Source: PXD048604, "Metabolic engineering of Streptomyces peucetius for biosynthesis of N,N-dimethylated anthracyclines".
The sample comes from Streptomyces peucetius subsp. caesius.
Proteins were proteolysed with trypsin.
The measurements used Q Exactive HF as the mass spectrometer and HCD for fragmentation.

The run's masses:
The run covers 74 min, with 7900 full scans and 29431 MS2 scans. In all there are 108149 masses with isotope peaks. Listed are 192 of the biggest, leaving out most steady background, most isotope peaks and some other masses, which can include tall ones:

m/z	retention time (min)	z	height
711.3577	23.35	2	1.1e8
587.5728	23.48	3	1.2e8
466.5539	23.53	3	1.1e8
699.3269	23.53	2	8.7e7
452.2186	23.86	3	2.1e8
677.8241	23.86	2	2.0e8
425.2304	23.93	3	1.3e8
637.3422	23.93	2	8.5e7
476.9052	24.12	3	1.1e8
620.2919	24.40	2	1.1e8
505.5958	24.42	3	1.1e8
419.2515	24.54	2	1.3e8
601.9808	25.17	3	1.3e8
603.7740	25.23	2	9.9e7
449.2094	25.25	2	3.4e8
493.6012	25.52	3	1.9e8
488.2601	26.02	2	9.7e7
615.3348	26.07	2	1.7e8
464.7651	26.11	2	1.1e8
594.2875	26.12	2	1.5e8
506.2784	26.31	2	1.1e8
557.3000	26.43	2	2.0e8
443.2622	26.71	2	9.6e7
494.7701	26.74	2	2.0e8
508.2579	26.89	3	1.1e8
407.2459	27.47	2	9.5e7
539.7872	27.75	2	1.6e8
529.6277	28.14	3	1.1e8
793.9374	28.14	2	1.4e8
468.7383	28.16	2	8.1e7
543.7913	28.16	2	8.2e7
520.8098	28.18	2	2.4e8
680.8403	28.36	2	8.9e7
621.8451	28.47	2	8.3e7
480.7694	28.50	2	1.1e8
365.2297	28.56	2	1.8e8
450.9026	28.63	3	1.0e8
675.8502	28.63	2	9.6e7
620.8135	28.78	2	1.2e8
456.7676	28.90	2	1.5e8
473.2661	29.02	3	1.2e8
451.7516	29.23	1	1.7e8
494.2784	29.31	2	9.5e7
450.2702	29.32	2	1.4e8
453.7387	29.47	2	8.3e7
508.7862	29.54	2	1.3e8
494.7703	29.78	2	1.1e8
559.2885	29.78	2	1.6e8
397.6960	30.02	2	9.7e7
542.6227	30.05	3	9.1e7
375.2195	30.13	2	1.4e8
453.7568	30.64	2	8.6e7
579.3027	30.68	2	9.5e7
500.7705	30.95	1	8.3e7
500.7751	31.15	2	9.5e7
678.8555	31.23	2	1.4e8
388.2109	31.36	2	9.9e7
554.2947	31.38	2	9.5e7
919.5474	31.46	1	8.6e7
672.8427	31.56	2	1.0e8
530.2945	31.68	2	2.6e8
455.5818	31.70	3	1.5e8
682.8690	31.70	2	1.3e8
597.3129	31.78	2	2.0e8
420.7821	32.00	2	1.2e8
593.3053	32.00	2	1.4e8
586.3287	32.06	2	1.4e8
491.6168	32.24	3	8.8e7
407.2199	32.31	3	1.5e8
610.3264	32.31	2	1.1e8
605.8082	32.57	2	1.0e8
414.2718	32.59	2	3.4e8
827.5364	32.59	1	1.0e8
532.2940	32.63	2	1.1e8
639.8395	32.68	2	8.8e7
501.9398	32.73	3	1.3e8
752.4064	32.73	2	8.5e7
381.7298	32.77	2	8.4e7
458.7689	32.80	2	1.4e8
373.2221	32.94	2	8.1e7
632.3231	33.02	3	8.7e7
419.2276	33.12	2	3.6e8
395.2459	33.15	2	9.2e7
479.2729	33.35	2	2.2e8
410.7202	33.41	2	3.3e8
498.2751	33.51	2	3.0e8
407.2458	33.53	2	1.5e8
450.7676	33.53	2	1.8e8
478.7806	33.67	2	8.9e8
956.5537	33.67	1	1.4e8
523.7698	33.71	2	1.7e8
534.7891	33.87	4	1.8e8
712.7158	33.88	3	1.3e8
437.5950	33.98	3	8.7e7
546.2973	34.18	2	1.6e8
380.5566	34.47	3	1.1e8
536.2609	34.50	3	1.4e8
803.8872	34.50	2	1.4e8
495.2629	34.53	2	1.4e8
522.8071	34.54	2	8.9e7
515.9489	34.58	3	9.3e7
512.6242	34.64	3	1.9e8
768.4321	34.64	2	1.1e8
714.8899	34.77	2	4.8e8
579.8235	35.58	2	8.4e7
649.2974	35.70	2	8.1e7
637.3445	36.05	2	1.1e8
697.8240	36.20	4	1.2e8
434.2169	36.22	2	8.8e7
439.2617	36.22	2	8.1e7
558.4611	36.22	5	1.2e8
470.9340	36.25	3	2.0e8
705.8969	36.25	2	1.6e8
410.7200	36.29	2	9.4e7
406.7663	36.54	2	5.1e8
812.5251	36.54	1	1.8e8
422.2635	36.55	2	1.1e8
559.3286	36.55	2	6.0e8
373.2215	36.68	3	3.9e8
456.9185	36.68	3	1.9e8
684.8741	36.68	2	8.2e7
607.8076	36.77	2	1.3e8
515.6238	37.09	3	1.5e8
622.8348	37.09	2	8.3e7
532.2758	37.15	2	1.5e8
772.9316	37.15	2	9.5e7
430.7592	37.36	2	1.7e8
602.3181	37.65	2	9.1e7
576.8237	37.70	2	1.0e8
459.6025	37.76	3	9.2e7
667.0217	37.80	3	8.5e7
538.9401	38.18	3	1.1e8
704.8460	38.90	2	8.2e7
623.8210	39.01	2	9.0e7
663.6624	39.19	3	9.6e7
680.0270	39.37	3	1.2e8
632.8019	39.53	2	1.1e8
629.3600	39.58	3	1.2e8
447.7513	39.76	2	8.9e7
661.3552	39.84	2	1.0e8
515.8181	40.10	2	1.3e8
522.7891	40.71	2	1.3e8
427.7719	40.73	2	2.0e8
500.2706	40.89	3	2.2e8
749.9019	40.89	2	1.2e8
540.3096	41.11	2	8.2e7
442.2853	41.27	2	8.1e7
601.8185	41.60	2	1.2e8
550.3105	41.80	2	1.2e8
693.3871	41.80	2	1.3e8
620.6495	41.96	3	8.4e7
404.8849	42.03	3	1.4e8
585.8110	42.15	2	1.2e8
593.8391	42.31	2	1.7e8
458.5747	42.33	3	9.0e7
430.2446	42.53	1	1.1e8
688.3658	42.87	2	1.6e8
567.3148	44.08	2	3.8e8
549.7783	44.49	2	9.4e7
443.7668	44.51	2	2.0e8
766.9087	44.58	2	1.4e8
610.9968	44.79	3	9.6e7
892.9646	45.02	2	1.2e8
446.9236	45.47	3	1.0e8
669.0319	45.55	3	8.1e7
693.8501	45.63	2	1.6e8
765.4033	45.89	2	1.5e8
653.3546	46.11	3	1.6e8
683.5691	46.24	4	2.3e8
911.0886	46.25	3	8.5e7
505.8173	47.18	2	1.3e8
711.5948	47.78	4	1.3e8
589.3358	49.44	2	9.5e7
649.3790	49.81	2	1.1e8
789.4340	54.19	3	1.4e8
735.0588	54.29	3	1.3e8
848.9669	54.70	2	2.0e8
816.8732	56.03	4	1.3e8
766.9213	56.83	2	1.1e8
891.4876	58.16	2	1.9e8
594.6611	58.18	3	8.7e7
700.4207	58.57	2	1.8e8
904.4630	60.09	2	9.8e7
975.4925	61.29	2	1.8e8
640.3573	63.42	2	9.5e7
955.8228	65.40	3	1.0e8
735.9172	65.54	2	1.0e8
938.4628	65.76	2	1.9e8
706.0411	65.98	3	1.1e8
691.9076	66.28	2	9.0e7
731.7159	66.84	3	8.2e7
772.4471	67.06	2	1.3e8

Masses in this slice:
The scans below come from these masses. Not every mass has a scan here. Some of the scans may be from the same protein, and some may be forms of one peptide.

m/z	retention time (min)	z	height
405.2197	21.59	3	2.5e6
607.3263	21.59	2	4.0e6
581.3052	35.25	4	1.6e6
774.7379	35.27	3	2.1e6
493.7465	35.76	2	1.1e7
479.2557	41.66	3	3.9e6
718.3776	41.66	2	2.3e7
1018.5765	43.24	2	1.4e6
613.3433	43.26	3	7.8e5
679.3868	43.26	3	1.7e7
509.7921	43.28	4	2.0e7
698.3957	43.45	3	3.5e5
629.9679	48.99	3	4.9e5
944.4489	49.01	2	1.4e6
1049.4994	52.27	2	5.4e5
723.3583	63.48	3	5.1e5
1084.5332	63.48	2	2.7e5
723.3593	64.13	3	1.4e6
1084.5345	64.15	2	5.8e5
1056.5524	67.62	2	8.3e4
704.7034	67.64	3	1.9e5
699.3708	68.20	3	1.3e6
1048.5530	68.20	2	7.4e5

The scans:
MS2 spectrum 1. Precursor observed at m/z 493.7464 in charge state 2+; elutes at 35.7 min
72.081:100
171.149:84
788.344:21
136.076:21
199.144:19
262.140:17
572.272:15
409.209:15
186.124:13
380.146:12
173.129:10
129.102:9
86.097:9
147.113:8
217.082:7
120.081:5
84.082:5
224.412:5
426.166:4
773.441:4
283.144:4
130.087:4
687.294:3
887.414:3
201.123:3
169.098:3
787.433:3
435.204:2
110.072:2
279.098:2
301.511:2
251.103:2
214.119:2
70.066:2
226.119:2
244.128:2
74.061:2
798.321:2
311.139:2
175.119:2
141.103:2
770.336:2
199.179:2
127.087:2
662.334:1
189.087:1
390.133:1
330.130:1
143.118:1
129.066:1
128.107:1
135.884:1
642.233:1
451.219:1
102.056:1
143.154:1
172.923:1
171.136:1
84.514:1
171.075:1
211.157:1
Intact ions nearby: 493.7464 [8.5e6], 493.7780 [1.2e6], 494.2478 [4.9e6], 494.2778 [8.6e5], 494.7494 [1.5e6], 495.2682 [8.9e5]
Peptide: VVTDYFDK
Confidence: 99%
Could also be: none
Fragment assignments: 72.081 imm V, 74.061 imm T, 84.082 imm K-NH3, 120.081 imm F, 129.102 y1-H2O, 130.087 y1-NH3, 136.076 imm Y, 147.113 y1, 171.149 a2, 173.129 internal-VT-CO, 189.087 internal-TD-CO, 199.144 b2, 201.123 internal-VT, 217.082 internal-TD, 244.128 y2-H2O, 251.103 internal-DY-CO, 262.140 y2, 279.098 internal-DY, 283.144 internal-YF-CO, 311.139 internal-YF, 380.146 internal-TDY, 409.209 y3, 426.166 internal-DYF, 435.204 y7-H2O++, 572.272 y4, 687.294 y5, 770.336 y6-H2O, 788.344 y6, 887.414 y7

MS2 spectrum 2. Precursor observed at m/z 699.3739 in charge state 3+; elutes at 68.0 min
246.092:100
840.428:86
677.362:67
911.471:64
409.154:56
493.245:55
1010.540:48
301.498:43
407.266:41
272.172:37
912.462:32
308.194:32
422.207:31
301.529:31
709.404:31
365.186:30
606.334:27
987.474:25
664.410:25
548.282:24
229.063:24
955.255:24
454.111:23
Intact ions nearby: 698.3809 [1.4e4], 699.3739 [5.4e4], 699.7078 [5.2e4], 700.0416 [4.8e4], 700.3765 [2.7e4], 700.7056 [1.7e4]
Peptide: MNYLASPPLVVAYALAGSMK
Confidence: 99%
Could also be: none
Fragment assignments: 229.063 b2-NH3, 246.092 b2, 365.186 y3, 407.266 internal-PPLV, 409.154 b3, 422.207 y4, 493.245 y5, 606.334 y6, 677.362 y7, 840.428 y8, 911.471 y9, 1010.540 y10

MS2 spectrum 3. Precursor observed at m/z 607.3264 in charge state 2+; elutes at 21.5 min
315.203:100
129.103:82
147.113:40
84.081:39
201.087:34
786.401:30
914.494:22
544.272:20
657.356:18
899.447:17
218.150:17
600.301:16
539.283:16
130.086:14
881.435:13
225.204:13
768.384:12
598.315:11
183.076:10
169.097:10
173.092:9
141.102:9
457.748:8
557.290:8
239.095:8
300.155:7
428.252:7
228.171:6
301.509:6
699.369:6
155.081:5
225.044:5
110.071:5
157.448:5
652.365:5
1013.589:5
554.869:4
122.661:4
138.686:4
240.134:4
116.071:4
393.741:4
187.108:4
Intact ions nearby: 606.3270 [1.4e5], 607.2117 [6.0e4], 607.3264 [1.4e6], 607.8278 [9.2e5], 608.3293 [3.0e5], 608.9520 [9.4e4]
Peptide: EAVKELGGDPAK
Confidence: 99%
Could also be: none
Fragment assignments: 84.081 imm K-NH3, 129.103 y1-H2O, 130.086 y1-NH3, 141.102 internal-PA-CO, 147.113 y1, 169.097 internal-PA, 173.092 a2, 183.076 b2-H2O, 201.087 b2, 218.150 y2, 228.171 internal-VK, 300.155 b3, 315.203 y3, 428.252 b4, 457.748 y9++, 539.283 b5-H2O, 544.272 y6, 557.290 b5, 598.315 prec-H2O++, 652.365 b6-H2O, 657.356 y7, 768.384 y8-H2O, 786.401 y8, 881.435 b9-H2O, 899.447 b9, 914.494 y9

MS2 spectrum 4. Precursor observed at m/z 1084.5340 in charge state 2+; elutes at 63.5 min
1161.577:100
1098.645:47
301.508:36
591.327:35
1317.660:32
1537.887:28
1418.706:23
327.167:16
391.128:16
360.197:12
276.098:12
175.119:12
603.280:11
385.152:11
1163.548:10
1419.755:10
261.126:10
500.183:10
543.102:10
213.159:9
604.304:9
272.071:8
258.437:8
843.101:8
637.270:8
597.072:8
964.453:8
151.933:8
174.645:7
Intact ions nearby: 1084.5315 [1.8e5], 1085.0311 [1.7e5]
Peptide: VIM[+15.9949]QDFTGVPC[+57.0215]VVDLATMR
Confidence: 90%
Could also be: none
Fragment assignments: 175.119 y1, 213.159 b2, 261.126 internal-IM[+15.9949], 276.098 internal-M[+15.9949]Q, 360.197 b3, 391.128 internal-M[+15.9949]QD, 591.327 y5, 603.280 b5, 1161.577 y10, 1317.660 y12, 1418.706 y13

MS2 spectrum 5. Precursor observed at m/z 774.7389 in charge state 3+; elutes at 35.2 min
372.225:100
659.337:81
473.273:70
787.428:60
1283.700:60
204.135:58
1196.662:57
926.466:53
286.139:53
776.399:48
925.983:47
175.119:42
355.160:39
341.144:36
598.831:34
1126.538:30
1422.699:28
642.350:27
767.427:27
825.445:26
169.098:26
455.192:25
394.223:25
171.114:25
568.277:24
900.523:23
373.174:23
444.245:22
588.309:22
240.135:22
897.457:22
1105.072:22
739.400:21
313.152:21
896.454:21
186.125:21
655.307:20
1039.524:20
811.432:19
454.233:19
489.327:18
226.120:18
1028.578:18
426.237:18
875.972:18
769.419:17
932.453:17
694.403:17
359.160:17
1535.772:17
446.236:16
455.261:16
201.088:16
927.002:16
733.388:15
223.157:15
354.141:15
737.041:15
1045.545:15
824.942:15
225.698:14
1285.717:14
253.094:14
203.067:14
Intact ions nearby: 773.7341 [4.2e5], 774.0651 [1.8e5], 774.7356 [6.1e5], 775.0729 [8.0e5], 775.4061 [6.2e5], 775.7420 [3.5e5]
Peptide: LGDSVTTDHISPAGAIKADTPAGK
Confidence: 99%
Could also be: none
Fragment assignments: 169.098 internal-PA, 171.114 b2, 186.125 y2-H2O, 203.067 internal-DS, 204.135 y2, 226.120 internal-PAG, 253.094 internal-DH, 286.139 b3, 313.152 internal-SPAG, 354.141 internal-TDH, 355.160 b4-H2O, 359.160 internal-GDSV, 372.225 y4, 373.174 b4, 394.223 y8++, 454.233 b5-H2O, 455.192 internal-TTDH, 455.261 y5-H2O, 473.273 y5, 588.309 y6, 598.831 y13++, 642.350 y14++, 659.337 y7, 737.041 y23+++, 767.427 y16++, 769.419 y8-H2O, 787.428 y8, 824.942 y17++, 825.445 y17++ 13C, 900.523 y9, 925.983 y19++, 1028.578 y11, 1039.524 b10, 1105.072 y23++, 1126.538 b11, 1196.662 y13, 1283.700 y14, 1422.699 b15, 1535.772 b16

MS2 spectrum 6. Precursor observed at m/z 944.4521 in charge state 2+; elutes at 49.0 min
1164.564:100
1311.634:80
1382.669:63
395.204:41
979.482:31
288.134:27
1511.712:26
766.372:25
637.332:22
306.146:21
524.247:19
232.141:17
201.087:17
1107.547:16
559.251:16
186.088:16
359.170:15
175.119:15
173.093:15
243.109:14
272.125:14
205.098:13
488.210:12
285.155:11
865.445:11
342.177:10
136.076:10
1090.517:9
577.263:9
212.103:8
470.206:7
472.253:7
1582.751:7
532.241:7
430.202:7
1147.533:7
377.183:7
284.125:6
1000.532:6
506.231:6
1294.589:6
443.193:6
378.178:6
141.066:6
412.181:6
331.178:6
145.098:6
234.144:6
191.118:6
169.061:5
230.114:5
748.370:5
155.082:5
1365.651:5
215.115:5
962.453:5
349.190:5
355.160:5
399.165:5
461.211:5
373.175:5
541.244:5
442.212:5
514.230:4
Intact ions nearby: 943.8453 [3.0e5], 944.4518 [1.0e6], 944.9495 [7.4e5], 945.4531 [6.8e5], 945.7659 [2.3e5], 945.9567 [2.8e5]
Peptide: FGTAEAFGQNVELEYGR
Confidence: 99%
Could also be: none
Fragment assignments: 136.076 imm Y, 145.098 internal-TA-CO, 155.082 internal-TA-H2O, 173.093 internal-TA, 175.119 y1, 186.088 internal-GQ, 201.087 internal-AE, 205.098 b2, 212.103 internal-GTA-H2O, 215.115 y2-NH3, 230.114 internal-GTA, 232.141 y2, 243.109 internal-QN, 272.125 internal-AEA, 288.134 b3-H2O, 306.146 b3, 342.177 internal-QNV, 349.190 a4, 359.170 b4-H2O, 373.175 internal-TAEA, 377.183 b4, 378.178 y3-NH3, 395.204 y3, 488.210 b5-H2O, 506.231 b5, 524.247 y4, 559.251 b6-H2O, 577.263 b6, 637.332 y5, 748.370 y6-H2O, 766.372 y6, 865.445 y7, 962.453 y8-NH3, 979.482 y8, 1090.517 y9-NH3, 1107.547 y9, 1147.533 y10-NH3, 1164.564 y10, 1311.634 y11, 1365.651 y12-NH3, 1382.669 y12, 1511.712 y13, 1582.751 y14

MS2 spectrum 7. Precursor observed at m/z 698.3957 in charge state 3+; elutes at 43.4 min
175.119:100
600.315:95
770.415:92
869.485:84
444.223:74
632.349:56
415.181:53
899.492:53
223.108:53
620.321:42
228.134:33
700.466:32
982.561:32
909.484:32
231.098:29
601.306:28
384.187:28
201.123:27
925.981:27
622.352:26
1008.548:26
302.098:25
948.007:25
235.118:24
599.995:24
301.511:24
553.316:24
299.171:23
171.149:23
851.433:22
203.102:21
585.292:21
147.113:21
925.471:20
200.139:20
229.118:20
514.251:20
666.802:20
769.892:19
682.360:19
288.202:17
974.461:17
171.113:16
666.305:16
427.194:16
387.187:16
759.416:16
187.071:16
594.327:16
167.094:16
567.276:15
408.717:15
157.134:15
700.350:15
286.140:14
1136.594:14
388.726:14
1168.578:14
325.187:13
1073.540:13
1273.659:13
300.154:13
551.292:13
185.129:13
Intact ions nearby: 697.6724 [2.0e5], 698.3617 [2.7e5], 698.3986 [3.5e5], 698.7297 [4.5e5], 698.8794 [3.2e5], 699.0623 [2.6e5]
Peptide: VVPPGTGIVHQVNIEH[+57.0215]LAR
Confidence: 40%
Could also be: none
Fragment assignments: 171.149 a2, 175.119 y1, 553.316 y4, 599.995 y16+++, 682.360 y5, 899.492 y16++, 909.484 y7, 948.007 y17++, 1008.548 y8, 1136.594 y9, 1273.659 y10

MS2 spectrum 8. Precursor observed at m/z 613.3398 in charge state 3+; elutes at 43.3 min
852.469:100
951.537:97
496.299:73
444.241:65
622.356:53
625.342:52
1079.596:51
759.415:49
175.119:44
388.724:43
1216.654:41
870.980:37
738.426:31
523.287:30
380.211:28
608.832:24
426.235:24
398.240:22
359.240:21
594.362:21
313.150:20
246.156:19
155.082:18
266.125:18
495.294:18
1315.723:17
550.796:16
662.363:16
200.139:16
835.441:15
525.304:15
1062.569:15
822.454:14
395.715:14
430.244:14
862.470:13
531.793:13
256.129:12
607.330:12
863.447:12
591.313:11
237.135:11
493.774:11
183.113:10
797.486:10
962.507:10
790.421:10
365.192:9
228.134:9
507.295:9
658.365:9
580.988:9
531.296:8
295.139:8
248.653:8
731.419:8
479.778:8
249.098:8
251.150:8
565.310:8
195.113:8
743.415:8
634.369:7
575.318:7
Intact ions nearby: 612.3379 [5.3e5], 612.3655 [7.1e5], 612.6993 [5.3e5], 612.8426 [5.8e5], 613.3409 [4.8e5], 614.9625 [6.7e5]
Peptide: PPGTGIVHQVNIEHLAR
Confidence: 99%
Could also be: none
Fragment assignments: 155.082 internal-PG, 175.119 y1, 195.113 b2, 200.139 internal-QV-CO, 228.134 internal-QV, 237.135 internal-VH, 246.156 y2, 248.653 y4++, 251.150 internal-HL, 256.129 internal-PGT, 266.125 internal-HQ, 313.150 internal-PGTG, 359.240 y3, 365.192 internal-VHQ, 380.211 b8++, 426.235 internal-PGTGI, 444.241 b9++, 493.774 b10++, 495.294 a6, 496.299 y4, 523.287 b6, 525.304 internal-PGTGIV, 531.296 y9-H2O++, 531.793 y9-NH3++, 550.796 b11++, 580.988 y16+++, 594.362 a7, 608.832 y10++, 622.356 b7, 625.342 y5, 658.365 y11++, 731.419 a8, 738.426 y6, 743.415 y13++, 759.415 b8, 822.454 y15++, 835.441 y7-NH3, 852.469 y7, 862.470 y16-NH3++, 870.980 y16++, 951.537 y8, 1062.569 y9-NH3, 1079.596 y9, 1216.654 y10, 1315.723 y11

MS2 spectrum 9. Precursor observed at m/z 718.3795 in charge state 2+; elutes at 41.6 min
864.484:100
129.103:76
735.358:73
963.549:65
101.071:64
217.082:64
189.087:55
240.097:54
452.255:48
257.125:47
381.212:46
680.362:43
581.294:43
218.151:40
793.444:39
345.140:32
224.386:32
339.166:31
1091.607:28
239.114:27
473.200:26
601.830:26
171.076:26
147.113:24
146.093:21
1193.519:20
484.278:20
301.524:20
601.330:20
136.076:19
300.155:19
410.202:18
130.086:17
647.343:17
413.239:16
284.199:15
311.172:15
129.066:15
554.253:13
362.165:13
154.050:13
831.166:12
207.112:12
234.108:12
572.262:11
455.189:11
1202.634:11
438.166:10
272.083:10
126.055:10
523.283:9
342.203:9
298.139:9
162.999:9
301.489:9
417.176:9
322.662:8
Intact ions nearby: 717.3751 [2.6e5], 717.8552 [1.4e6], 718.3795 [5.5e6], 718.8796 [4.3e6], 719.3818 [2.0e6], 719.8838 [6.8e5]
Peptide: SEQQVALVEAYAK
Confidence: 99%
Could also be: none
Fragment assignments: 101.071 imm Q, 129.103 y1-H2O, 130.086 y1-NH3, 136.076 imm Y, 147.113 y1, 189.087 a2, 217.082 b2, 218.151 y2, 257.125 internal-QQ, 284.199 internal-VAL, 300.155 internal-VEA, 342.203 internal-LVE, 345.140 b3, 381.212 y3, 413.239 internal-ALVE, 452.255 y4, 455.189 b4-H2O, 473.200 b4, 554.253 b5-H2O, 572.262 b5, 581.294 y5, 601.330 y11-H2O++, 601.830 y11-NH3++, 680.362 y6, 793.444 y7, 864.484 y8, 963.549 y9, 1091.607 y10, 1202.634 y11-NH3

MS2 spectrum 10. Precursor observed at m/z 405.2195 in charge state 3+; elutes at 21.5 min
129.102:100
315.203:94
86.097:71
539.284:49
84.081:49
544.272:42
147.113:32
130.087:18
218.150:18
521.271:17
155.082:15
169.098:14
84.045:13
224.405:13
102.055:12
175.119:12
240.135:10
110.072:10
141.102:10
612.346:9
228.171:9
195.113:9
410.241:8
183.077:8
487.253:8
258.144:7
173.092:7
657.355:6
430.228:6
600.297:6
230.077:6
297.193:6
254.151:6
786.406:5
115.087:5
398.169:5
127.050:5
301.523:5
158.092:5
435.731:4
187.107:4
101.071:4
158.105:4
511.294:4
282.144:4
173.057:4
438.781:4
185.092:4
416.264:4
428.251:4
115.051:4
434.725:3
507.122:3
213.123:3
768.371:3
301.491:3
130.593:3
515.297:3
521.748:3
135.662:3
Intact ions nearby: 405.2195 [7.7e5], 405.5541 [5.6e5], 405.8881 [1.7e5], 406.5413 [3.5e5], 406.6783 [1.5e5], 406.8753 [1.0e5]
Same neutral mass as scan 3, at another charge and at about the same time. Shared peaks include scan 3's b4, y1, y2, y3, y6, y7 and y8.
Peptide: EAVKELGGDPAK
Confidence: 99%
Could also be: none
Fragment assignments: 84.045 imm E-H2O, 84.081 imm K-NH3, 86.097 imm L/I, 102.055 a1, 115.051 internal-GG, 129.102 y1-H2O, 130.087 y1-NH3, 141.102 internal-PA-CO, 147.113 y1, 158.105 y3++, 169.098 internal-PA, 173.057 internal-GD, 173.092 a2, 183.077 b2-H2O, 218.150 y2, 228.171 internal-VK, 230.077 internal-GGD, 240.135 internal-KE-H2O, 258.144 internal-KE, 282.144 b3-H2O, 297.193 y3-H2O, 315.203 y3, 410.241 b4-H2O, 428.251 b4, 430.228 y4, 487.253 y5, 539.284 b5-H2O, 544.272 y6, 657.355 y7, 786.406 y8

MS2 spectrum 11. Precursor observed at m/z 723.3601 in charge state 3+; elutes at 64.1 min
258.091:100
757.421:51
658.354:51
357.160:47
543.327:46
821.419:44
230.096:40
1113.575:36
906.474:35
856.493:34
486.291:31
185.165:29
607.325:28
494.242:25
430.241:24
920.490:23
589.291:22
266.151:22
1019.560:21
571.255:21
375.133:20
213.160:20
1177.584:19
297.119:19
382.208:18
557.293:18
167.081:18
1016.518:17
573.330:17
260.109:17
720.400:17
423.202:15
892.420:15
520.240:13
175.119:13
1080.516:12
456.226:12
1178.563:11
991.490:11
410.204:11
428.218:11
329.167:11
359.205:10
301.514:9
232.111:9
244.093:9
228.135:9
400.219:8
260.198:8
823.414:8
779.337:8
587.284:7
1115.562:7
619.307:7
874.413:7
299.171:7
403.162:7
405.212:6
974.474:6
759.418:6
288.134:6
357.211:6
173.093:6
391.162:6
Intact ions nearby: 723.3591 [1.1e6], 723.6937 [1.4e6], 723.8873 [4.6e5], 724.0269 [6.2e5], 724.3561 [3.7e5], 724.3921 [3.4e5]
Peptide: VIMQDFTGVPC[+57.0215]VVDLATM[+15.9949]R
Confidence: 99%
Could also be: none
Fragment assignments: 175.119 y1, 185.165 a2, 213.160 b2, 357.160 internal-VPC[+57.0215], 359.205 y3-CH4SO, 375.133 internal-MQD, 391.162 internal-QDF, 405.212 internal-FTGV, 423.202 y3, 430.241 y4-CH4SO, 456.226 internal-VPC[+57.0215]V, 494.242 y4, 543.327 y5-CH4SO, 557.293 y10-CH4SO++, 571.255 internal-PC[+57.0215]VVD, 587.284 b5, 589.291 y10++, 607.325 y5, 658.354 y6-CH4SO, 757.421 y7-CH4SO, 821.419 y7, 856.493 y8-CH4SO, 874.413 b8-H2O, 892.420 b8, 920.490 y8, 974.474 b9-NH3, 991.490 b9, 1016.518 y9-CH4SO, 1080.516 y9, 1113.575 y10-CH4SO, 1177.584 y10

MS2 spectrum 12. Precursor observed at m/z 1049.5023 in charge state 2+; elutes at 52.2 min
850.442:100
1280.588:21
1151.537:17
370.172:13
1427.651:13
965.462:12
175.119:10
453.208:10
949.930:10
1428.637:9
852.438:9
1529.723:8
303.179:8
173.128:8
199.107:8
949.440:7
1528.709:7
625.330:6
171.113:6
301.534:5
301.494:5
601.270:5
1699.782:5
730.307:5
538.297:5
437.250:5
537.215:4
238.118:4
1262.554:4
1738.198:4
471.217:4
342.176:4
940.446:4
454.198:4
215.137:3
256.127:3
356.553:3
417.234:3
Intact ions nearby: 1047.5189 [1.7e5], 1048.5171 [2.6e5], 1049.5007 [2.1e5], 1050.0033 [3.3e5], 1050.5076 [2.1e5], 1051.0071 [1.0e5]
Peptide: SIPTGNTFEWDPQSTYVR
Confidence: 99%
Could also be: none
Fragment assignments: 171.113 internal-PT-CO, 173.128 a2, 175.119 y1, 199.107 internal-PT, 238.118 internal-PTG-H2O, 256.127 internal-PTG, 370.172 internal-PTGN, 437.250 y3, 471.217 internal-PTGNT, 538.297 y4, 625.330 y5, 850.442 y7, 949.440 y16++, 965.462 y8, 1151.537 y9, 1280.588 y10, 1427.651 y11, 1528.709 y12, 1529.723 y12 13C, 1699.782 y14

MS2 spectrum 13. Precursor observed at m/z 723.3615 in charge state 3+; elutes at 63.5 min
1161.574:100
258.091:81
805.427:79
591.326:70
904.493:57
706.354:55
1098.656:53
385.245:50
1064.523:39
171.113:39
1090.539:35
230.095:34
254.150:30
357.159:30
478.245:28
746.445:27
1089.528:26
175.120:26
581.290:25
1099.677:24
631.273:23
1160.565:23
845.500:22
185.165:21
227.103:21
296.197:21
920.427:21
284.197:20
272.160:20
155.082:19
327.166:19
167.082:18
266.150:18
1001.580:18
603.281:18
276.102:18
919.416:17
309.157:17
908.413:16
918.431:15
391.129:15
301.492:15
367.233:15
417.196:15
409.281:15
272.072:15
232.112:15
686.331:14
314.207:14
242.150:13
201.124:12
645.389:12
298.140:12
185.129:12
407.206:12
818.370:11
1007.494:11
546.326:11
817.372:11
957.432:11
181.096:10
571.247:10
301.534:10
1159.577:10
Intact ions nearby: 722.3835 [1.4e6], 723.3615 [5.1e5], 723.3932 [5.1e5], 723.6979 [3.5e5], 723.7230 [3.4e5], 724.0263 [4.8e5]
Same neutral mass as scan 4, at another charge and at about the same time. Shared peaks include that scan's b5, y1, y5 and y10.
Peptide: VIM[+15.9949]QDFTGVPC[+57.0215]VVDLATMR
Confidence: 99%
Could also be: none
Fragment assignments: 175.120 y1, 185.165 a2, 254.150 internal-GVP, 296.197 b3-CH4SO, 357.159 internal-VPC[+57.0215], 391.129 internal-M[+15.9949]QD, 407.206 y3, 478.245 y4, 581.290 y10++, 591.326 y5, 603.281 b5, 706.354 y6, 805.427 y7, 904.493 y8, 908.413 b8, 1007.494 b9, 1064.523 y9, 1161.574 y10

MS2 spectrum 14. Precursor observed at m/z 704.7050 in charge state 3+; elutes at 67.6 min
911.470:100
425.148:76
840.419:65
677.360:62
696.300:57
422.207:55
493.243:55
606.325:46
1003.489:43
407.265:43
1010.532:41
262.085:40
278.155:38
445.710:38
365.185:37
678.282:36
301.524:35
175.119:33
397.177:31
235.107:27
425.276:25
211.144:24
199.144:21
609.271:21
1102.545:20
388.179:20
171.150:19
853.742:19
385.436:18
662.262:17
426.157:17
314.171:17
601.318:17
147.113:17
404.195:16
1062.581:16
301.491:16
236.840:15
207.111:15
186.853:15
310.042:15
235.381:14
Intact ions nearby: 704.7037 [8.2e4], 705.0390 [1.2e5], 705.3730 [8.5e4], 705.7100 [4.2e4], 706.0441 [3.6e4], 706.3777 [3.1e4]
Against scan 2, the neutral mass is about 15.99 Da heavier. The peaks in common include scan 2's y3, y4, y5, y6, y7, y8, y9 and y10. Shifted by that mass: that scan's b2 to 262.085, b3 to 425.148.
Peptide: M[+15.9949]NYLASPPLVVAYALAGSMK
Confidence: 99%
Could also be: none
Fragment assignments: 147.113 y1, 171.150 internal-VV-CO, 199.144 internal-VV, 207.111 internal-AY-CO, 211.144 internal-PL, 235.107 internal-AY, 262.085 b2, 278.155 y2, 365.185 y3, 404.195 y4-H2O, 407.265 internal-PPLV, 422.207 y4, 425.148 b3, 493.243 y5, 606.325 y6, 609.271 b5, 677.360 y7, 678.282 b6-H2O, 696.300 b6, 840.419 y8, 911.470 y9, 1003.489 b9, 1010.532 y10, 1102.545 b10

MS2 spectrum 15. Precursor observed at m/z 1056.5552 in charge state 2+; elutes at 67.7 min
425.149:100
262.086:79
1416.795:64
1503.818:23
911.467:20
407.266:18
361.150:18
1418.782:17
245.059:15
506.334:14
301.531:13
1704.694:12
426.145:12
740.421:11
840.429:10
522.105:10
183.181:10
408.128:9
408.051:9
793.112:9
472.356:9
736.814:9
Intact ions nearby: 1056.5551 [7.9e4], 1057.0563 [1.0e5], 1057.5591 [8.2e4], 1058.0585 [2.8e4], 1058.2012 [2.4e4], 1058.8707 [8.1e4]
The same neutral mass as scan 14, at another charge and at about the same time. Recurring here: that scan's b2, b3, y8 and y9.
Peptide: M[+15.9949]NYLASPPLVVAYALAGSMK
Confidence: 90%
Could also be: none
Fragment assignments: 245.059 b2-NH3, 262.086 b2, 361.150 b3-CH4SO, 407.266 internal-PPLV, 408.128 b3-NH3, 425.149 b3, 506.334 internal-PPLVV, 840.429 y8, 911.467 y9, 1416.795 y14, 1503.818 y15

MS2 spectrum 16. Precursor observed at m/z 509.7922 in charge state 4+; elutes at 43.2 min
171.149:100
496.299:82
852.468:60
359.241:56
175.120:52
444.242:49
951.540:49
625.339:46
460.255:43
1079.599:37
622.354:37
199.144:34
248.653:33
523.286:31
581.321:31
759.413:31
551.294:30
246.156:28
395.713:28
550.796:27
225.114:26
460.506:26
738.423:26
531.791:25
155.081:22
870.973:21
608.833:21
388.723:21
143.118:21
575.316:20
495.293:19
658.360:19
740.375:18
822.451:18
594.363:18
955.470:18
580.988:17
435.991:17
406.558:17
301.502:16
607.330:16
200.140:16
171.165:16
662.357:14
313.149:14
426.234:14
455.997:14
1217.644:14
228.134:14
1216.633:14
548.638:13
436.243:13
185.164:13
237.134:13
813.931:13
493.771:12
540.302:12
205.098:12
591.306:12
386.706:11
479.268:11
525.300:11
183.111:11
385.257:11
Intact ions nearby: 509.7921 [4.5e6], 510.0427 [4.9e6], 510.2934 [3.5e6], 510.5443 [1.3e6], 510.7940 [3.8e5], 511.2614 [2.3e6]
Compared with scan 8, this peptide measures about 198.14 Da heavier. The two peak together, so the shorter may have broken off the longer in the ion source. Shared peaks include scan 8's y7, y8, y9, y10++, y11++, y15++, y16++ and y16+++.
Peptide: VVPPGTGIVHQVNIEHLAR
Confidence: 99%
Could also be: none
Fragment assignments: 155.081 internal-PG, 171.149 a2, 175.120 y1, 199.144 b2, 200.140 internal-QV-CO, 228.134 internal-QV, 237.134 internal-VH, 246.156 y2, 248.653 y4++, 313.149 internal-PGTG, 359.241 y3, 426.234 internal-PGTGI, 435.991 y16++++, 436.243 y16++++ 13C, 460.255 y17++++, 460.506 y17++++ 13C, 479.268 y4-NH3, 496.299 y4, 523.286 internal-PPGTGI, 525.300 internal-PGTGIV, 531.791 y9-NH3++, 540.302 y9++, 548.638 y15+++, 580.988 y16+++, 581.321 y16+++ 13C, 607.330 y5-H2O, 608.833 y10++, 625.339 y5, 658.360 y11++, 738.423 y6, 813.931 y15-NH3++, 822.451 y15++, 852.468 y7, 870.973 y16++, 951.540 y8, 1079.599 y9

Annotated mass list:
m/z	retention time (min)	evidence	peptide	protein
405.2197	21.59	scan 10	EAVKELGGDPAK	acnA
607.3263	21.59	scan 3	EAVKELGGDPAK	acnA
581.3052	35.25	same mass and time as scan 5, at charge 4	LGDSVTTDHISPAGAIKADTPAGK	acnA
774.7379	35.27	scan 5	LGDSVTTDHISPAGAIKADTPAGK	acnA
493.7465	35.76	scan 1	VVTDYFDK	acnA
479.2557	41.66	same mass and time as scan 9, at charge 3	SEQQVALVEAYAK	acnA
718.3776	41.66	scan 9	SEQQVALVEAYAK	acnA
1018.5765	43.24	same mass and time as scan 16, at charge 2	VVPPGTGIVHQVNIEHLAR	acnA
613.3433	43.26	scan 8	PPGTGIVHQVNIEHLAR	acnA
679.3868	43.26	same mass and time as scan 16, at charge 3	VVPPGTGIVHQVNIEHLAR	acnA
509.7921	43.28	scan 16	VVPPGTGIVHQVNIEHLAR	acnA
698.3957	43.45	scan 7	VVPPGTGIVHQVNIEH[+57.0215]LAR (only a guess)	acnA, if the peptide is right
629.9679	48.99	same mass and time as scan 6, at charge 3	FGTAEAFGQNVELEYGR	acnA
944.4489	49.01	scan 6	FGTAEAFGQNVELEYGR	acnA
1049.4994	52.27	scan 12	SIPTGNTFEWDPQSTYVR	acnA
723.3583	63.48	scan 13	VIM[+15.9949]QDFTGVPC[+57.0215]VVDLATMR	acnA
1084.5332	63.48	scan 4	VIM[+15.9949]QDFTGVPC[+57.0215]VVDLATMR	acnA
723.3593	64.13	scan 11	VIMQDFTGVPC[+57.0215]VVDLATM[+15.9949]R	acnA
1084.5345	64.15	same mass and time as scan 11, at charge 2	VIMQDFTGVPC[+57.0215]VVDLATM[+15.9949]R	acnA
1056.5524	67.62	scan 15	M[+15.9949]NYLASPPLVVAYALAGSMK	acnA
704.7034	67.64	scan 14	M[+15.9949]NYLASPPLVVAYALAGSMK	acnA
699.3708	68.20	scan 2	MNYLASPPLVVAYALAGSMK	acnA
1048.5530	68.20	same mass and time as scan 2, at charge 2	MNYLASPPLVVAYALAGSMK	acnA

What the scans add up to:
- Scans 1, 2, 3, 4, 5, 6, 8, 9, 10, 11, 12, 13, 14, 15 and 16: 10 peptides of Aconitate hydratase (acnA, A0ABY6IE04). These scans cover residues 86-116, 136-152, 172-190, 329-341, 491-498, 562-581, 641-658 and 685-708 of its 910 residues. Scan 7 may belong here too.